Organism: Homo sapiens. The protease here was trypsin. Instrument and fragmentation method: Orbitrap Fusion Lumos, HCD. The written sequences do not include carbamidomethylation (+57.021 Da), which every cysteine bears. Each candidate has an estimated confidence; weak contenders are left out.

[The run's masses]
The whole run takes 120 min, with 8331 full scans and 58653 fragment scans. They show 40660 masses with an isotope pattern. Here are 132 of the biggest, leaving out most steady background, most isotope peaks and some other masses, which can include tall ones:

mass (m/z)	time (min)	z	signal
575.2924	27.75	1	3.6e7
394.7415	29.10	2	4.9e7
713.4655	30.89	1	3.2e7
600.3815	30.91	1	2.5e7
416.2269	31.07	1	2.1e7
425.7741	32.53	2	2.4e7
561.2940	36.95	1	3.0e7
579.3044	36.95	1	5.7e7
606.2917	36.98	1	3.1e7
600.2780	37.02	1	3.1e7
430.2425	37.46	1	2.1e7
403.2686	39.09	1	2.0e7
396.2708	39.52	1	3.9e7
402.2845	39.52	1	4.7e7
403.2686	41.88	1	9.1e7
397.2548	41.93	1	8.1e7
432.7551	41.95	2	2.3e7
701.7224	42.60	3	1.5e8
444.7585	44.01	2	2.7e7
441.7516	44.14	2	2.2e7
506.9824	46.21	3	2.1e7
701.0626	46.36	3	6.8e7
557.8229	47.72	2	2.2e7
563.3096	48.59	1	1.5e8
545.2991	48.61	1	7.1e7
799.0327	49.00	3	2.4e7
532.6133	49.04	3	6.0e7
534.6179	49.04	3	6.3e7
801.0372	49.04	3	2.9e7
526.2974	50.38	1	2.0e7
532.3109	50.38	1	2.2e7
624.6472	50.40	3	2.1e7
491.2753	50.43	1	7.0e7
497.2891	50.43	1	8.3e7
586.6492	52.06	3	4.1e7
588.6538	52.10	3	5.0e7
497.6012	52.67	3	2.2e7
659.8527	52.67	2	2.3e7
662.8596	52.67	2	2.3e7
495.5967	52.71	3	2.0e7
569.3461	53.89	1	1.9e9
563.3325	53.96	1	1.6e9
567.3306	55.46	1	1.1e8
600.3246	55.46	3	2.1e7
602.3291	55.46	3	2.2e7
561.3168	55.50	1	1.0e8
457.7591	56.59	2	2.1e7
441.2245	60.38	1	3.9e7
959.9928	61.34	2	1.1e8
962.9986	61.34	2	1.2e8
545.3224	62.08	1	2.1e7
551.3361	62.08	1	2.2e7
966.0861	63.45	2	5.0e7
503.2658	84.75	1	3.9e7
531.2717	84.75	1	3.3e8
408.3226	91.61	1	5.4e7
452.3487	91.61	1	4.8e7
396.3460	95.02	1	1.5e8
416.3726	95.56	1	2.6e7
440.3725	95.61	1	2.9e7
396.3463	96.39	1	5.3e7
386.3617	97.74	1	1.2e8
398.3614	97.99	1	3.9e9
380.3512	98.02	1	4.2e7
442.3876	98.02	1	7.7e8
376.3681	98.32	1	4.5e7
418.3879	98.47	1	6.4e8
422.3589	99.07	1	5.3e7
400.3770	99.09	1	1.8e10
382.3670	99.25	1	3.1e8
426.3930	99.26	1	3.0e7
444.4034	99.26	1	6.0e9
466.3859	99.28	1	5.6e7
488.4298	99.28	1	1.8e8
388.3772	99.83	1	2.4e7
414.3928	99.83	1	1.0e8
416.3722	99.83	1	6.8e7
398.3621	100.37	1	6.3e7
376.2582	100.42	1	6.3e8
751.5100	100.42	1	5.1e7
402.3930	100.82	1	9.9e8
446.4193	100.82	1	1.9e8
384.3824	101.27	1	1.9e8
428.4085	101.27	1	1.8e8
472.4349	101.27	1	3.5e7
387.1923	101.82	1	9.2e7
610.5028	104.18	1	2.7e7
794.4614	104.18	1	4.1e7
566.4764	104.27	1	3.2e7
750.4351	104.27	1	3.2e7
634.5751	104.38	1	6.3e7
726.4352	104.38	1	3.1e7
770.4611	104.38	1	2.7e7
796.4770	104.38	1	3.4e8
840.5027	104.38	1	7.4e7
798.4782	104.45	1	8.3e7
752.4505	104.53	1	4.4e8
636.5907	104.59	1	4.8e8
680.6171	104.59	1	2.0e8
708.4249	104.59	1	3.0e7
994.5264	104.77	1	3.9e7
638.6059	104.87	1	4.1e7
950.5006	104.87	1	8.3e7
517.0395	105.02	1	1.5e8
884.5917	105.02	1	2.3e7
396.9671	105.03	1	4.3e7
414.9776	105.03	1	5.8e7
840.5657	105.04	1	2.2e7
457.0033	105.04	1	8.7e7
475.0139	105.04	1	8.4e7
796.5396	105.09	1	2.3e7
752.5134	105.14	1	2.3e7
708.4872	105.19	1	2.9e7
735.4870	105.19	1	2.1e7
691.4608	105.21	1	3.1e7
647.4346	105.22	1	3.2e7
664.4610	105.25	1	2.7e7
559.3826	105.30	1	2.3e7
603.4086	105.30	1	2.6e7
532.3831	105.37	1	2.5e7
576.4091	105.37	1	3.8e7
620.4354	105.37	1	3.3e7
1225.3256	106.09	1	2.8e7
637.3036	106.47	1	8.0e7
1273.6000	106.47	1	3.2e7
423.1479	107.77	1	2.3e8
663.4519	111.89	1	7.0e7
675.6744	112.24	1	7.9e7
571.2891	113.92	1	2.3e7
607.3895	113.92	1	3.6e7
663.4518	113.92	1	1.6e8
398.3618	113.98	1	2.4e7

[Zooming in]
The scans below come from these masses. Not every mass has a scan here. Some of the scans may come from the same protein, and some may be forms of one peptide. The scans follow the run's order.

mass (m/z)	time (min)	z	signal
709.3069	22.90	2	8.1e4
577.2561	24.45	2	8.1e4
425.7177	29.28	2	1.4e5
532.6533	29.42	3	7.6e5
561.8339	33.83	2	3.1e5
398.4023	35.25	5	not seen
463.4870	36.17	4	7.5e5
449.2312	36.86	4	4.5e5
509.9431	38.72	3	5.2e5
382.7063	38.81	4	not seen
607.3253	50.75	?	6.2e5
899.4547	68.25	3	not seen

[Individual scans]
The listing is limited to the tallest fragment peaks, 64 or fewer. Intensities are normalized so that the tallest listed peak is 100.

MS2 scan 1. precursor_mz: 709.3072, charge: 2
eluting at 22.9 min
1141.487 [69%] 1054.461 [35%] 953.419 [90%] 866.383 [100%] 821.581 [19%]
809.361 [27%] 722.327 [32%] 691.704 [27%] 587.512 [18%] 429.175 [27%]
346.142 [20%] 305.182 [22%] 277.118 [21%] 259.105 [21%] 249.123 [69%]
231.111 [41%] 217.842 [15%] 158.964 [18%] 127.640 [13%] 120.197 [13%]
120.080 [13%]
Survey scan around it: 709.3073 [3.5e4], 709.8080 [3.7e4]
Possible sequences: {"EFSTSGSSNTDTGK": 0.99}
Labelled peaks:
1141.487 [69%](y12) 1054.461 [35%](y11) 953.419 [90%](y10) 866.383 [100%](y9) 821.581 [19%](none)
809.361 [27%](y8) 722.327 [32%](y7) 691.704 [27%](none) 587.512 [18%](none) 429.175 [27%](none)
346.142 [20%](b3-H2O) 305.182 [22%](y3) 277.118 [21%](b2) 259.105 [21%](b2-H2O) 249.123 [69%](a2)
231.111 [41%](none) 217.842 [15%](none) 158.964 [18%](none) 127.640 [13%](none) 120.197 [13%](none)
120.080 [13%](F immonium)

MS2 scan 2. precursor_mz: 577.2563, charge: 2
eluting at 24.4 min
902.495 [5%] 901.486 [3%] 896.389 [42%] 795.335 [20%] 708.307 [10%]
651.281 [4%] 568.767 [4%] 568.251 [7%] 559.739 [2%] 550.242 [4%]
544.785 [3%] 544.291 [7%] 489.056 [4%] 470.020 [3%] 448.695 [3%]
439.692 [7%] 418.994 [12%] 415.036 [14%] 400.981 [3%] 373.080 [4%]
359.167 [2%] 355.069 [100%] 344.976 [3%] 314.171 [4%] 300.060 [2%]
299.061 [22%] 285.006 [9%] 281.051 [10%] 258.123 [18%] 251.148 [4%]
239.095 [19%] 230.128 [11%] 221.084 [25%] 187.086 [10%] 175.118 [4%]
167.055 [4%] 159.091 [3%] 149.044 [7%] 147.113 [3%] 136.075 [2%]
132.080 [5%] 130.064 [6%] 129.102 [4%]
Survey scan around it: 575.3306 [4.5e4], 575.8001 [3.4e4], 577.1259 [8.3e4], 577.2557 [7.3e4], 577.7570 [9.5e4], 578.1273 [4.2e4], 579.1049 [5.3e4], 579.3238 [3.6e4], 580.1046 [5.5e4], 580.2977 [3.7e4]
Possible sequences: {"AWTSGTNCTR": 0.99}
Labelled peaks:
902.495 [5%](none) 901.486 [3%](none) 896.389 [42%](y8) 795.335 [20%](y7) 708.307 [10%](y6)
651.281 [4%](y5) 568.767 [4%](none) 568.251 [7%](p-H2O 2+) 559.739 [2%](none) 550.242 [4%](y4)
544.785 [3%](none) 544.291 [7%](none) 489.056 [4%](none) 470.020 [3%](none) 448.695 [3%](y8 2+)
439.692 [7%](y8-H2O 2+) 418.994 [12%](none) 415.036 [14%](none) 400.981 [3%](none) 373.080 [4%](none)
359.167 [2%](b3) 355.069 [100%](none) 344.976 [3%](none) 314.171 [4%](none) 300.060 [2%](none)
299.061 [22%](none) 285.006 [9%](none) 281.051 [10%](none) 258.123 [18%](b2) 251.148 [4%](none)
239.095 [19%](none) 230.128 [11%](a2) 221.084 [25%](none) 187.086 [10%](none) 175.118 [4%](y1)
167.055 [4%](none) 159.091 [3%](W immonium) 149.044 [7%](none) 147.113 [3%](none) 136.075 [2%](none)
132.080 [5%](none) 130.064 [6%](none) 129.102 [4%](none)

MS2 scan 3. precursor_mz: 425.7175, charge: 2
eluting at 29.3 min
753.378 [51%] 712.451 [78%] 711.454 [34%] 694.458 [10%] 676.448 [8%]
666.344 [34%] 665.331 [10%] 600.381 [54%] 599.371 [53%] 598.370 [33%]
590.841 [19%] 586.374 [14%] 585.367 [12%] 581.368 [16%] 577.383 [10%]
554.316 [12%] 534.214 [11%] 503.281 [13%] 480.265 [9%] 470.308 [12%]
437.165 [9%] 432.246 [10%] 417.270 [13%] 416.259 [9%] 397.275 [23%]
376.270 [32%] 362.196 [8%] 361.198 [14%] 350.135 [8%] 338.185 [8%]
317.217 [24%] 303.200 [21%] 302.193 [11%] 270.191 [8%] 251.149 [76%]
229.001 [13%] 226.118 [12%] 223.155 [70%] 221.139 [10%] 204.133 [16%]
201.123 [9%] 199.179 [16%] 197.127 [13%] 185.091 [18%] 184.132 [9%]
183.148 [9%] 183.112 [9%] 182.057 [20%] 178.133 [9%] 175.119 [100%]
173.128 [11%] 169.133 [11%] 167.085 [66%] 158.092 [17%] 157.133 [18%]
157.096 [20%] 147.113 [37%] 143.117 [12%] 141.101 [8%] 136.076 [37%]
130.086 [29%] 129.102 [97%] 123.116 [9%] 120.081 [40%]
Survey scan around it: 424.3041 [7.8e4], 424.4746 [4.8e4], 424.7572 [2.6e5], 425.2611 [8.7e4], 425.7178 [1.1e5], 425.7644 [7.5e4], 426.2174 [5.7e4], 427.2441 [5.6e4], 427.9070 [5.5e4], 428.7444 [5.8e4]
Possible sequences: {"PSYADLGK": 0.99}
Labelled peaks:
753.378 [51%](y7) 712.451 [78%](none) 711.454 [34%](none) 694.458 [10%](none) 676.448 [8%](none)
666.344 [34%](y6) 665.331 [10%](none) 600.381 [54%](none) 599.371 [53%](none) 598.370 [33%](none)
590.841 [19%](none) 586.374 [14%](none) 585.367 [12%](none) 581.368 [16%](none) 577.383 [10%](none)
554.316 [12%](none) 534.214 [11%](b5) 503.281 [13%](y5) 480.265 [9%](none) 470.308 [12%](none)
437.165 [9%](none) 432.246 [10%](y4) 417.270 [13%](none) 416.259 [9%](none) 397.275 [23%](none)
376.270 [32%](none) 362.196 [8%](none) 361.198 [14%](none) 350.135 [8%](none) 338.185 [8%](none)
317.217 [24%](y3) 303.200 [21%](none) 302.193 [11%](none) 270.191 [8%](none) 251.149 [76%](none)
229.001 [13%](none) 226.118 [12%](none) 223.155 [70%](none) 221.139 [10%](none) 204.133 [16%](y2)
201.123 [9%](none) 199.179 [16%](none) 197.127 [13%](none) 185.091 [18%](b2) 184.132 [9%](none)
183.148 [9%](none) 183.112 [9%](none) 182.057 [20%](none) 178.133 [9%](none) 175.119 [100%](none)
173.128 [11%](none) 169.133 [11%](none) 167.085 [66%](none) 158.092 [17%](none) 157.133 [18%](none)
157.096 [20%](a2) 147.113 [37%](y1) 143.117 [12%](none) 141.101 [8%](none) 136.076 [37%](Y immonium)
130.086 [29%](y1-NH3) 129.102 [97%](y1-H2O) 123.116 [9%](none) 120.081 [40%](none)

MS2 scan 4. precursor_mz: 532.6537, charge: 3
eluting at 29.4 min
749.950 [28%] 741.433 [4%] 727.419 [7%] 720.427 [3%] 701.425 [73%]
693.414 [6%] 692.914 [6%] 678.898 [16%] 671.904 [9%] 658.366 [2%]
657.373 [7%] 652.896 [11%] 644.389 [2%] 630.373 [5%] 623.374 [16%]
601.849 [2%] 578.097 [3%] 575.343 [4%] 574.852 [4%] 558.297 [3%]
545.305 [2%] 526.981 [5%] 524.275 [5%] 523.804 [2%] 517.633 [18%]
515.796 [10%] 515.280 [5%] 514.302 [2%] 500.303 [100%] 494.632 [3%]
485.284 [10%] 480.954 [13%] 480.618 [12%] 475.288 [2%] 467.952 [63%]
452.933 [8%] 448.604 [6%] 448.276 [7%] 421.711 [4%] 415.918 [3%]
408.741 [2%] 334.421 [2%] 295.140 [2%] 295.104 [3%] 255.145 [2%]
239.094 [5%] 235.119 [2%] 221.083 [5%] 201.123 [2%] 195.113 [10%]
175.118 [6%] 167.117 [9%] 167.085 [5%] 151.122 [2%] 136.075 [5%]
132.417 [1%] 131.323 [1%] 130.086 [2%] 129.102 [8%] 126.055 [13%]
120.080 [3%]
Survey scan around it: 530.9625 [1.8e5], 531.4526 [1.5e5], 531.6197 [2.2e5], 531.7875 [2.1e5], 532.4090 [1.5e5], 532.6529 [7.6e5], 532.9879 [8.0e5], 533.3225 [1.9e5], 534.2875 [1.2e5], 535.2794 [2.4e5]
Possible sequences: unknown

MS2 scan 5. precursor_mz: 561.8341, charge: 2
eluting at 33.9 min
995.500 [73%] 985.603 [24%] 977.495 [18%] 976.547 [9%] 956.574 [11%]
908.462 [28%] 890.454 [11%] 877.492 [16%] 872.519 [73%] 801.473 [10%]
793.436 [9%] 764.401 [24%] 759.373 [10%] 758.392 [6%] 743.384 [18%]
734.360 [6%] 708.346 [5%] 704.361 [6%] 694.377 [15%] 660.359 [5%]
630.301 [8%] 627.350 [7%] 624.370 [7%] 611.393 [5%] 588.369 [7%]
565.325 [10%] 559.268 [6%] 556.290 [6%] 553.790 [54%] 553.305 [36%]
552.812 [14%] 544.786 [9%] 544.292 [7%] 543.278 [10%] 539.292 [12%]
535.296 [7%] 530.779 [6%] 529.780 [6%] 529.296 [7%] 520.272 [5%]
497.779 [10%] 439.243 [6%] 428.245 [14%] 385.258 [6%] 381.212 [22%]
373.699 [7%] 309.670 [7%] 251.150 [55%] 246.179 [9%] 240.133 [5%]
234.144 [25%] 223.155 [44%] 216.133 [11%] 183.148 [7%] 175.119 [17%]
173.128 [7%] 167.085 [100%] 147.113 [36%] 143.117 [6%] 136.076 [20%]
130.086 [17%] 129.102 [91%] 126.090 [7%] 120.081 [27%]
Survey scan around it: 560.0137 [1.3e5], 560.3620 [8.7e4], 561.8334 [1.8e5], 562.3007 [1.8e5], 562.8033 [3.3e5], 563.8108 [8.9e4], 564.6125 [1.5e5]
Possible sequences: {"HLANVTQLVK": 0.99}
Labelled peaks:
995.500 [73%](none) 985.603 [24%](y9) 977.495 [18%](none) 976.547 [9%](b9) 956.574 [11%](none)
908.462 [28%](none) 890.454 [11%](none) 877.492 [16%](b8) 872.519 [73%](y8) 801.473 [10%](y7)
793.436 [9%](none) 764.401 [24%](b7) 759.373 [10%](none) 758.392 [6%](none) 743.384 [18%](none)
734.360 [6%](none) 708.346 [5%](none) 704.361 [6%](none) 694.377 [15%](none) 660.359 [5%](none)
630.301 [8%](none) 627.350 [7%](none) 624.370 [7%](none) 611.393 [5%](none) 588.369 [7%](y5)
565.325 [10%](none) 559.268 [6%](none) 556.290 [6%](none) 553.790 [54%](none) 553.305 [36%](none)
552.812 [14%](none) 544.786 [9%](none) 544.292 [7%](none) 543.278 [10%](none) 539.292 [12%](none)
535.296 [7%](b5) 530.779 [6%](none) 529.780 [6%](none) 529.296 [7%](none) 520.272 [5%](none)
497.779 [10%](none) 439.243 [6%](b8 2+) 428.245 [14%](y8-NH3 2+) 385.258 [6%](none) 381.212 [22%](none)
373.699 [7%](b7-H2O 2+) 309.670 [7%](b6-H2O 2+) 251.150 [55%](b2) 246.179 [9%](y2) 240.133 [5%](none)
234.144 [25%](none) 223.155 [44%](a2) 216.133 [11%](none) 183.148 [7%](none) 175.119 [17%](none)
173.128 [7%](none) 167.085 [100%](none) 147.113 [36%](y1) 143.117 [6%](none) 136.076 [20%](none)
130.086 [17%](y1-NH3) 129.102 [91%](y1-H2O) 126.090 [7%](none) 120.081 [27%](none)
Further peaks fit a co-eluting peptide: KSDVEAIFSK [z=2] - b2 at 216.133, y2 at 234.144, y3 at 381.212, b5 at 559.268, y6 at 694.377, b8 at 890.454, y8 at 908.462, b9 at 977.495, y9 at 995.500

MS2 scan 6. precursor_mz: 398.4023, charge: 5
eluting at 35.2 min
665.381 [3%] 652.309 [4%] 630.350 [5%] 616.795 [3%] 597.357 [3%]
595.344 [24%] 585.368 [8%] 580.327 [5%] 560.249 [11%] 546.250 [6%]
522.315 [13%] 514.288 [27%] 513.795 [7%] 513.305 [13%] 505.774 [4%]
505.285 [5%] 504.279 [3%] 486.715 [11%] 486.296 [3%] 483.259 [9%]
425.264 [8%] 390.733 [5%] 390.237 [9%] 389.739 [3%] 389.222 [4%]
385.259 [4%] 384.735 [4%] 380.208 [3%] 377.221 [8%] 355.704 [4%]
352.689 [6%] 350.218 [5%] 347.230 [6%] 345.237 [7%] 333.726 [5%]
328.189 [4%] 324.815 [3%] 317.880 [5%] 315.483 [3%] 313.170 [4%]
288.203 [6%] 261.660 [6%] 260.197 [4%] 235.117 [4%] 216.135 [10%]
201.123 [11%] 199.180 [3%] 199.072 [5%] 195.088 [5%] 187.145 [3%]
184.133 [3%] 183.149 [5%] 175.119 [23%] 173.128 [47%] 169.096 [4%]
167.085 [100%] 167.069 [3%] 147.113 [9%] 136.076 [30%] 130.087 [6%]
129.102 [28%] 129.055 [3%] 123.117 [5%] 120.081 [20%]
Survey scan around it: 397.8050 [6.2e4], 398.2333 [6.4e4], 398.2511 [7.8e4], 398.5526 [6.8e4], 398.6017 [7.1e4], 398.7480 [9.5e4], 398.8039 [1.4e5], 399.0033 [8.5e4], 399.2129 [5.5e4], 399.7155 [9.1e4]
Possible sequences: {"HGEHERPEFIAYPHLR": 0.99}
Labelled peaks:
665.381 [3%](none) 652.309 [4%](b11 2+) 630.350 [5%](none) 616.795 [3%](b10 2+) 597.357 [3%](none)
595.344 [24%](none) 585.368 [8%](none) 580.327 [5%](none) 560.249 [11%](b9 2+) 546.250 [6%](none)
522.315 [13%](y4) 514.288 [27%](none) 513.795 [7%](none) 513.305 [13%](none) 505.774 [4%](none)
505.285 [5%](y4-NH3) 504.279 [3%](none) 486.715 [11%](b8 2+) 486.296 [3%](none) 483.259 [9%](none)
425.264 [8%](y3) 390.733 [5%](none) 390.237 [9%](none) 389.739 [3%](none) 389.222 [4%](none)
385.259 [4%](none) 384.735 [4%](none) 380.208 [3%](none) 377.221 [8%](none) 355.704 [4%](none)
352.689 [6%](none) 350.218 [5%](none) 347.230 [6%](none) 345.237 [7%](none) 333.726 [5%](none)
328.189 [4%](none) 324.815 [3%](b8 3+) 317.880 [5%](none) 315.483 [3%](none) 313.170 [4%](none)
288.203 [6%](y2) 261.660 [6%](y4 2+) 260.197 [4%](none) 235.117 [4%](none) 216.135 [10%](none)
201.123 [11%](none) 199.180 [3%](none) 199.072 [5%](none) 195.088 [5%](b2) 187.145 [3%](none)
184.133 [3%](none) 183.149 [5%](none) 175.119 [23%](y1) 173.128 [47%](none) 169.096 [4%](none)
167.085 [100%](none) 167.069 [3%](none) 147.113 [9%](none) 136.076 [30%](Y immonium) 130.087 [6%](none)
129.102 [28%](none) 129.055 [3%](none) 123.117 [5%](none) 120.081 [20%](F immonium)

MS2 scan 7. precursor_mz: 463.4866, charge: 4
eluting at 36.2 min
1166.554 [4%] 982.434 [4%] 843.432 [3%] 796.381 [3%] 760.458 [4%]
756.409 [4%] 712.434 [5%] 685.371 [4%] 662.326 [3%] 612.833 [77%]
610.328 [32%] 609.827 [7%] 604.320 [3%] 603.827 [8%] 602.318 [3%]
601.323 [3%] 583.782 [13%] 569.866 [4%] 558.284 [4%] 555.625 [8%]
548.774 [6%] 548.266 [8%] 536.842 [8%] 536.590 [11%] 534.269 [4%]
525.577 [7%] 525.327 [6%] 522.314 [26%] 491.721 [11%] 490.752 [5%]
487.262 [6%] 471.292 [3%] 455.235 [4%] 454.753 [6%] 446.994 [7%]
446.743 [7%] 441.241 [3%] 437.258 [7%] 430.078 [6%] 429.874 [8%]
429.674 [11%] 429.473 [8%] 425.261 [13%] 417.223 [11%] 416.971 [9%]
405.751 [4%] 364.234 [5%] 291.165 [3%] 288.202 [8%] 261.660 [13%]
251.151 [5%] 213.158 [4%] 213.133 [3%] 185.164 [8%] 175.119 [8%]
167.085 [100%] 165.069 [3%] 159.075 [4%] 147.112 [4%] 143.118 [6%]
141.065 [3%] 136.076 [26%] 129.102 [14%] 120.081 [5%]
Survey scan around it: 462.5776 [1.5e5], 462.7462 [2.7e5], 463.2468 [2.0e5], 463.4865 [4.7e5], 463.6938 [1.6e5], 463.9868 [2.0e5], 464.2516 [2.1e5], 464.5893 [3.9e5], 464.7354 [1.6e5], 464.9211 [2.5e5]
Relative to scan 6, this peptide measures about 137.06 Da lighter. Shared peaks include scan 6's y1, y2, y3, y4 and y4 2+. Moved by the same mass, divided by the ion's charge: that scan's b9 2+ to 491.721 (b8 2+ here), b10 2+ to 548.266 (b9 2+ here), b11 2+ to 583.782 (b10 2+ here).
Possible sequences: {"GEHERPEFIAYPHLR": 0.99}
Labelled peaks:
1166.554 [4%](b10) 982.434 [4%](b8) 843.432 [3%](none) 796.381 [3%](none) 760.458 [4%](none)
756.409 [4%](y6) 712.434 [5%](none) 685.371 [4%](y5) 662.326 [3%](none) 612.833 [77%](y10-H2O 2+)
610.328 [32%](none) 609.827 [7%](none) 604.320 [3%](none) 603.827 [8%](none) 602.318 [3%](none)
601.323 [3%](none) 583.782 [13%](b10 2+) 569.866 [4%](none) 558.284 [4%](none) 555.625 [8%](y13 3+)
548.774 [6%](none) 548.266 [8%](b9 2+) 536.842 [8%](none) 536.590 [11%](none) 534.269 [4%](none)
525.577 [7%](none) 525.327 [6%](none) 522.314 [26%](y4) 491.721 [11%](b8 2+) 490.752 [5%](none)
487.262 [6%](none) 471.292 [3%](none) 455.235 [4%](none) 454.753 [6%](none) 446.994 [7%](none)
446.743 [7%](none) 441.241 [3%](none) 437.258 [7%](none) 430.078 [6%](none) 429.874 [8%](none)
429.674 [11%](none) 429.473 [8%](none) 425.261 [13%](y3) 417.223 [11%](y13 4+ 13C) 416.971 [9%](y13 4+)
405.751 [4%](none) 364.234 [5%](none) 291.165 [3%](none) 288.202 [8%](y2) 261.660 [13%](y4 2+)
251.151 [5%](none) 213.158 [4%](none) 213.133 [3%](y3 2+) 185.164 [8%](none) 175.119 [8%](y1)
167.085 [100%](none) 165.069 [3%](none) 159.075 [4%](a2) 147.112 [4%](none) 143.118 [6%](none)
141.065 [3%](none) 136.076 [26%](Y immonium) 129.102 [14%](none) 120.081 [5%](F immonium)

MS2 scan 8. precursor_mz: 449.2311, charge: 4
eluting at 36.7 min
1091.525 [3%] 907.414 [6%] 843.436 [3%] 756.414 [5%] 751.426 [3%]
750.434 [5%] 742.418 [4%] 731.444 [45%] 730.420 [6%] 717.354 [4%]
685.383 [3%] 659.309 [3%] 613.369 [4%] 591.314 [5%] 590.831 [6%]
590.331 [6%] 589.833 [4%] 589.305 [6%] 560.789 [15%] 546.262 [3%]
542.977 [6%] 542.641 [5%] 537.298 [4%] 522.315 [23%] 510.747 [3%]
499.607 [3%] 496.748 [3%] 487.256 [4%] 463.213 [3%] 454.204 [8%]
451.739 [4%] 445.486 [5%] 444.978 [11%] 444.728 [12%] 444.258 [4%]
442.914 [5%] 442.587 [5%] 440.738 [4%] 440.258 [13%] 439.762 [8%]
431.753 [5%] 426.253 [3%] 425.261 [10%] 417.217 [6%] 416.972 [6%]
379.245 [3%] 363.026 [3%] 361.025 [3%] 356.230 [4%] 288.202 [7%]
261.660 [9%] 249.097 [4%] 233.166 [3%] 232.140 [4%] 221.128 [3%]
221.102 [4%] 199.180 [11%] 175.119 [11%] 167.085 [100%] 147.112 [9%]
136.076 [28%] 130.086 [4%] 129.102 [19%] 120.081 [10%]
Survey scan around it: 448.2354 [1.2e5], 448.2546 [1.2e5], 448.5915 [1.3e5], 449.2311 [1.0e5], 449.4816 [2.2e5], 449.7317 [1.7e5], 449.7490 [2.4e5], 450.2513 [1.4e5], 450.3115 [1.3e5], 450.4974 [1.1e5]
Relative to scan 7, this peptide measures about 57.02 Da lighter. Shared peaks include that scan's y1, y2, y3, y4, y4 2+, y5, y6 and y13 4+. Moved by the same mass, divided by the ion's charge: scan 7's b8 2+ to 463.213 (b7 2+ here).
Possible sequences: {"EHERPEFIAYPHLR": 0.99}
Labelled peaks:
1091.525 [3%](b9-H2O) 907.414 [6%](b7-H2O) 843.436 [3%](none) 756.414 [5%](y6) 751.426 [3%](none)
750.434 [5%](none) 742.418 [4%](none) 731.444 [45%](none) 730.420 [6%](none) 717.354 [4%](none)
685.383 [3%](y5) 659.309 [3%](none) 613.369 [4%](none) 591.314 [5%](none) 590.831 [6%](none)
590.331 [6%](none) 589.833 [4%](none) 589.305 [6%](none) 560.789 [15%](none) 546.262 [3%](b9-H2O 2+)
542.977 [6%](none) 542.641 [5%](none) 537.298 [4%](none) 522.315 [23%](y4) 510.747 [3%](b8-H2O 2+)
499.607 [3%](none) 496.748 [3%](none) 487.256 [4%](internal-PEFI) 463.213 [3%](b7 2+) 454.204 [8%](b7-H2O 2+)
451.739 [4%](none) 445.486 [5%](none) 444.978 [11%](p-NH3 4+) 444.728 [12%](p-H2O 4+) 444.258 [4%](none)
442.914 [5%](none) 442.587 [5%](none) 440.738 [4%](none) 440.258 [13%](none) 439.762 [8%](none)
431.753 [5%](none) 426.253 [3%](none) 425.261 [10%](y3) 417.217 [6%](none) 416.972 [6%](y13 4+)
379.245 [3%](none) 363.026 [3%](none) 361.025 [3%](none) 356.230 [4%](none) 288.202 [7%](y2)
261.660 [9%](y4 2+) 249.097 [4%](b2-H2O) 233.166 [3%](none) 232.140 [4%](none) 221.128 [3%](none)
221.102 [4%](none) 199.180 [11%](none) 175.119 [11%](y1) 167.085 [100%](none) 147.112 [9%](none)
136.076 [28%](Y immonium) 130.086 [4%](none) 129.102 [19%](none) 120.081 [10%](F immonium)

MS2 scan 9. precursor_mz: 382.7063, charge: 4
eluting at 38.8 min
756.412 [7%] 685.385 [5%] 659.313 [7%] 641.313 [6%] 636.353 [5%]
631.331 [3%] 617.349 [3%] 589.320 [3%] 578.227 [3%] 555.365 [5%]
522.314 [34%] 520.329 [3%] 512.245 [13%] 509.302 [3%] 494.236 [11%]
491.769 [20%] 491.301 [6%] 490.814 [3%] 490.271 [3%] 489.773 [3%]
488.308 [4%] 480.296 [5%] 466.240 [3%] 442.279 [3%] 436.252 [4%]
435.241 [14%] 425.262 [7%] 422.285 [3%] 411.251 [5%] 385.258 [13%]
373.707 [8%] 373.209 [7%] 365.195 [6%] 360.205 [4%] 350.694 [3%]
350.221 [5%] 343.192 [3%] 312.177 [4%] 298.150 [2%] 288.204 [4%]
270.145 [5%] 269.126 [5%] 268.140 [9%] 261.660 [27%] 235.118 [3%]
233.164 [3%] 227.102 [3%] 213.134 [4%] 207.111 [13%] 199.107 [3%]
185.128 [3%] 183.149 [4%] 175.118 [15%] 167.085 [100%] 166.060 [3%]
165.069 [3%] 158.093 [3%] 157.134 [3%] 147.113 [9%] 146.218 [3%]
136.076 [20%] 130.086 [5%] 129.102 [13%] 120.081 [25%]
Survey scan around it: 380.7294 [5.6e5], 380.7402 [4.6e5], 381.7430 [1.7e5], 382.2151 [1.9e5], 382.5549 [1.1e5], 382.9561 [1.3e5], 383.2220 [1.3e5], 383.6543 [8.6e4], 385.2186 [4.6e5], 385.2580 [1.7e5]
Against scan 8, this peptide measures about 266.10 Da lighter. Shared peaks include scan 8's y1, y2, y3, y4, y4 2+ and y6.
Possible sequences: {"ERPEFIAYPHLR": 0.99}
Labelled peaks:
756.412 [7%](y6) 685.385 [5%](none) 659.313 [7%](b5) 641.313 [6%](none) 636.353 [5%](none)
631.331 [3%](none) 617.349 [3%](none) 589.320 [3%](none) 578.227 [3%](none) 555.365 [5%](none)
522.314 [34%](y4) 520.329 [3%](none) 512.245 [13%](b4) 509.302 [3%](none) 494.236 [11%](b4-H2O)
491.769 [20%](none) 491.301 [6%](none) 490.814 [3%](none) 490.271 [3%](none) 489.773 [3%](none)
488.308 [4%](none) 480.296 [5%](none) 466.240 [3%](none) 442.279 [3%](none) 436.252 [4%](none)
435.241 [14%](none) 425.262 [7%](y3) 422.285 [3%](none) 411.251 [5%](none) 385.258 [13%](none)
373.707 [8%](none) 373.209 [7%](none) 365.195 [6%](b3-H2O) 360.205 [4%](none) 350.694 [3%](none)
350.221 [5%](none) 343.192 [3%](y5 2+) 312.177 [4%](none) 298.150 [2%](none) 288.204 [4%](y2)
270.145 [5%](none) 269.126 [5%](b2-NH3) 268.140 [9%](b2-H2O) 261.660 [27%](y4 2+) 235.118 [3%](none)
233.164 [3%](none) 227.102 [3%](none) 213.134 [4%](y3 2+) 207.111 [13%](none) 199.107 [3%](none)
185.128 [3%](none) 183.149 [4%](none) 175.118 [15%](y1) 167.085 [100%](none) 166.060 [3%](none)
165.069 [3%](none) 158.093 [3%](y1-NH3) 157.134 [3%](none) 147.113 [9%](none) 146.218 [3%](none)
136.076 [20%](Y immonium) 130.086 [5%](none) 129.102 [13%](none) 120.081 [25%](F immonium)

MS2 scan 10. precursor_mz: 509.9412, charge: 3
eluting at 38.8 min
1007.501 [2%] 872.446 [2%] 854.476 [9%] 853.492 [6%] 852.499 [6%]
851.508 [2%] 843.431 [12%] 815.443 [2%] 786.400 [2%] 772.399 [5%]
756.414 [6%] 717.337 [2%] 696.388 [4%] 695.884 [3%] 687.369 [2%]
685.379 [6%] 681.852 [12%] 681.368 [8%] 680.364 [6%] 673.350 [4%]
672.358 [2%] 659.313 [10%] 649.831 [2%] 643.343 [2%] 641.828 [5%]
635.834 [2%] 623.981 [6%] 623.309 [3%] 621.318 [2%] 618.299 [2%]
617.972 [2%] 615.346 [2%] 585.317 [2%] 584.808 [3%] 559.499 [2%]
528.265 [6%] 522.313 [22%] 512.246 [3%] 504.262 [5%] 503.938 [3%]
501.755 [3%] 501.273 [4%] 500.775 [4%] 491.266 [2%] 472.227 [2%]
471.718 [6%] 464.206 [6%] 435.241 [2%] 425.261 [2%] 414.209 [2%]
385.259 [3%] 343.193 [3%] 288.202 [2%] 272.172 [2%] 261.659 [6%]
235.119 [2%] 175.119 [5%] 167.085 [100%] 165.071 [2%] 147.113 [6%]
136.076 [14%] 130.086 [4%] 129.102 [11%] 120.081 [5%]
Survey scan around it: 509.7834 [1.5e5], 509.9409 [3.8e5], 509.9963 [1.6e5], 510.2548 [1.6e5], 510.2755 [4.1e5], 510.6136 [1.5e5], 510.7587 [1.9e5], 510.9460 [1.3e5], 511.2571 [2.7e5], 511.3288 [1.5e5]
The same neutral mass as scan 9, in a different charge state and at about the same time. The peaks in common include scan 9's b5, y1, y2, y3, y4, y4 2+, y5 2+ and y6.
Possible sequences: {"ERPEFIAYPHLR": 0.99}
Labelled peaks:
1007.501 [2%](none) 872.446 [2%](none) 854.476 [9%](none) 853.492 [6%](none) 852.499 [6%](none)
851.508 [2%](none) 843.431 [12%](b7) 815.443 [2%](a7) 786.400 [2%](none) 772.399 [5%](b6)
756.414 [6%](y6) 717.337 [2%](none) 696.388 [4%](none) 695.884 [3%](none) 687.369 [2%](none)
685.379 [6%](y5) 681.852 [12%](none) 681.368 [8%](none) 680.364 [6%](none) 673.350 [4%](none)
672.358 [2%](none) 659.313 [10%](b5) 649.831 [2%](none) 643.343 [2%](none) 641.828 [5%](none)
635.834 [2%](none) 623.981 [6%](none) 623.309 [3%](none) 621.318 [2%](none) 618.299 [2%](none)
617.972 [2%](none) 615.346 [2%](none) 585.317 [2%](none) 584.808 [3%](none) 559.499 [2%](none)
528.265 [6%](none) 522.313 [22%](y4) 512.246 [3%](b4) 504.262 [5%](p-NH3 3+) 503.938 [3%](p-H2O 3+)
501.755 [3%](none) 501.273 [4%](none) 500.775 [4%](none) 491.266 [2%](none) 472.227 [2%](none)
471.718 [6%](none) 464.206 [6%](none) 435.241 [2%](none) 425.261 [2%](y3) 414.209 [2%](none)
385.259 [3%](none) 343.193 [3%](y5 2+) 288.202 [2%](y2) 272.172 [2%](none) 261.659 [6%](y4 2+)
235.119 [2%](none) 175.119 [5%](y1) 167.085 [100%](none) 165.071 [2%](none) 147.113 [6%](none)
136.076 [14%](Y immonium) 130.086 [4%](none) 129.102 [11%](none) 120.081 [5%](F immonium)

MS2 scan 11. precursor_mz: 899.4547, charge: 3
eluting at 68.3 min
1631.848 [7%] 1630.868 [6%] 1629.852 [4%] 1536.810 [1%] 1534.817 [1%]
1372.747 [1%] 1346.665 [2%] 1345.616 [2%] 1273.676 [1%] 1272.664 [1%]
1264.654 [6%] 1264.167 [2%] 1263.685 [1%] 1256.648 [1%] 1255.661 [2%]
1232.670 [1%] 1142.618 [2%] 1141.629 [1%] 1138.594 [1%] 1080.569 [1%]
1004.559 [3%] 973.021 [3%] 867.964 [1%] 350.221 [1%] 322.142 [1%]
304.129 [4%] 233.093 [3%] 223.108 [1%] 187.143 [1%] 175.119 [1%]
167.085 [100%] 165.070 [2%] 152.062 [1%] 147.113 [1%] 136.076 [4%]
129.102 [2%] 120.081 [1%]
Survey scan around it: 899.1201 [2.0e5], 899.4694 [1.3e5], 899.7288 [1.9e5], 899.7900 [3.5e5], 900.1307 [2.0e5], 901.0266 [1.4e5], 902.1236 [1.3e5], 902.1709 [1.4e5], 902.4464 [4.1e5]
Possible sequences: {"YSAVDTNPLSLYVMHPFWNTIVK via the M+1 peak": 0.80, "YSAVDTN[+0.9840]PLSLYVMHPFWNTIVK": 0.05}
A deamidated peptide is hard to tell from a heavier isotope of the unmodified one.
Labelled peaks, assuming the first:
1631.848 [7%](none) 1630.868 [6%](y13-NH3) 1629.852 [4%](y13-H2O) 1536.810 [1%](none) 1534.817 [1%](y12)
1372.747 [1%](none) 1346.665 [2%](none) 1345.616 [2%](none) 1273.676 [1%](y10 13C) 1272.664 [1%](y10)
1264.654 [6%](none) 1264.167 [2%](none) 1263.685 [1%](none) 1256.648 [1%](none) 1255.661 [2%](y10-NH3)
1232.670 [1%](none) 1142.618 [2%](none) 1141.629 [1%](y9) 1138.594 [1%](none) 1080.569 [1%](y18 2+)
1004.559 [3%](y8) 973.021 [3%](y16 2+) 867.964 [1%](y14 2+) 350.221 [1%](none) 322.142 [1%](b3)
304.129 [4%](b3-H2O) 233.093 [3%](b2-H2O) 223.108 [1%](a2) 187.143 [1%](none) 175.119 [1%](none)
167.085 [100%](none) 165.070 [2%](none) 152.062 [1%](none) 147.113 [1%](y1) 136.076 [4%](Y immonium)
129.102 [2%](y1-H2O) 120.081 [1%](F immonium)

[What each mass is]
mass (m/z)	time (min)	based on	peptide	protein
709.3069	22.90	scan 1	EFSTSGSSNTDTGK	VDAC2
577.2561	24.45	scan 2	AWTSGTNCTR	VDAC2
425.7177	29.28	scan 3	PSYADLGK	VDAC2
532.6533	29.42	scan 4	unknown	-
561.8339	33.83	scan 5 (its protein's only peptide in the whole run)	HLANVTQLVK	TRIM27 (rests on one peptide)
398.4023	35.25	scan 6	HGEHERPEFIAYPHLR	COX6A1
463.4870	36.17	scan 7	GEHERPEFIAYPHLR	COX6A1
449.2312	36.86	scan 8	EHERPEFIAYPHLR	COX6A1
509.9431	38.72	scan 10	ERPEFIAYPHLR	COX6A1
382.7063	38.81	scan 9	ERPEFIAYPHLR	COX6A1
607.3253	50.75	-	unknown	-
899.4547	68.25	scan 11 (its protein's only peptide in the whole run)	YSAVDTNPLSLYVMHPFWNTIVK via the M+1 peak (uncertain)	SELENOI (rests on one peptide)

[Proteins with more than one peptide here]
- Scans 1, 2 and 3: 3 peptides of Non-selective voltage-gated ion channel VDAC2 (VDAC2, P45880). These scans cover residues 16-23, 51-64 and 220-229 of its 294 residues.
- Scans 6, 7, 8, 9 and 10: 4 peptides of Cytochrome c oxidase subunit 6A1, mitochondrial (COX6A1, P12074). These scans cover residues 63-78 of its 109 residues.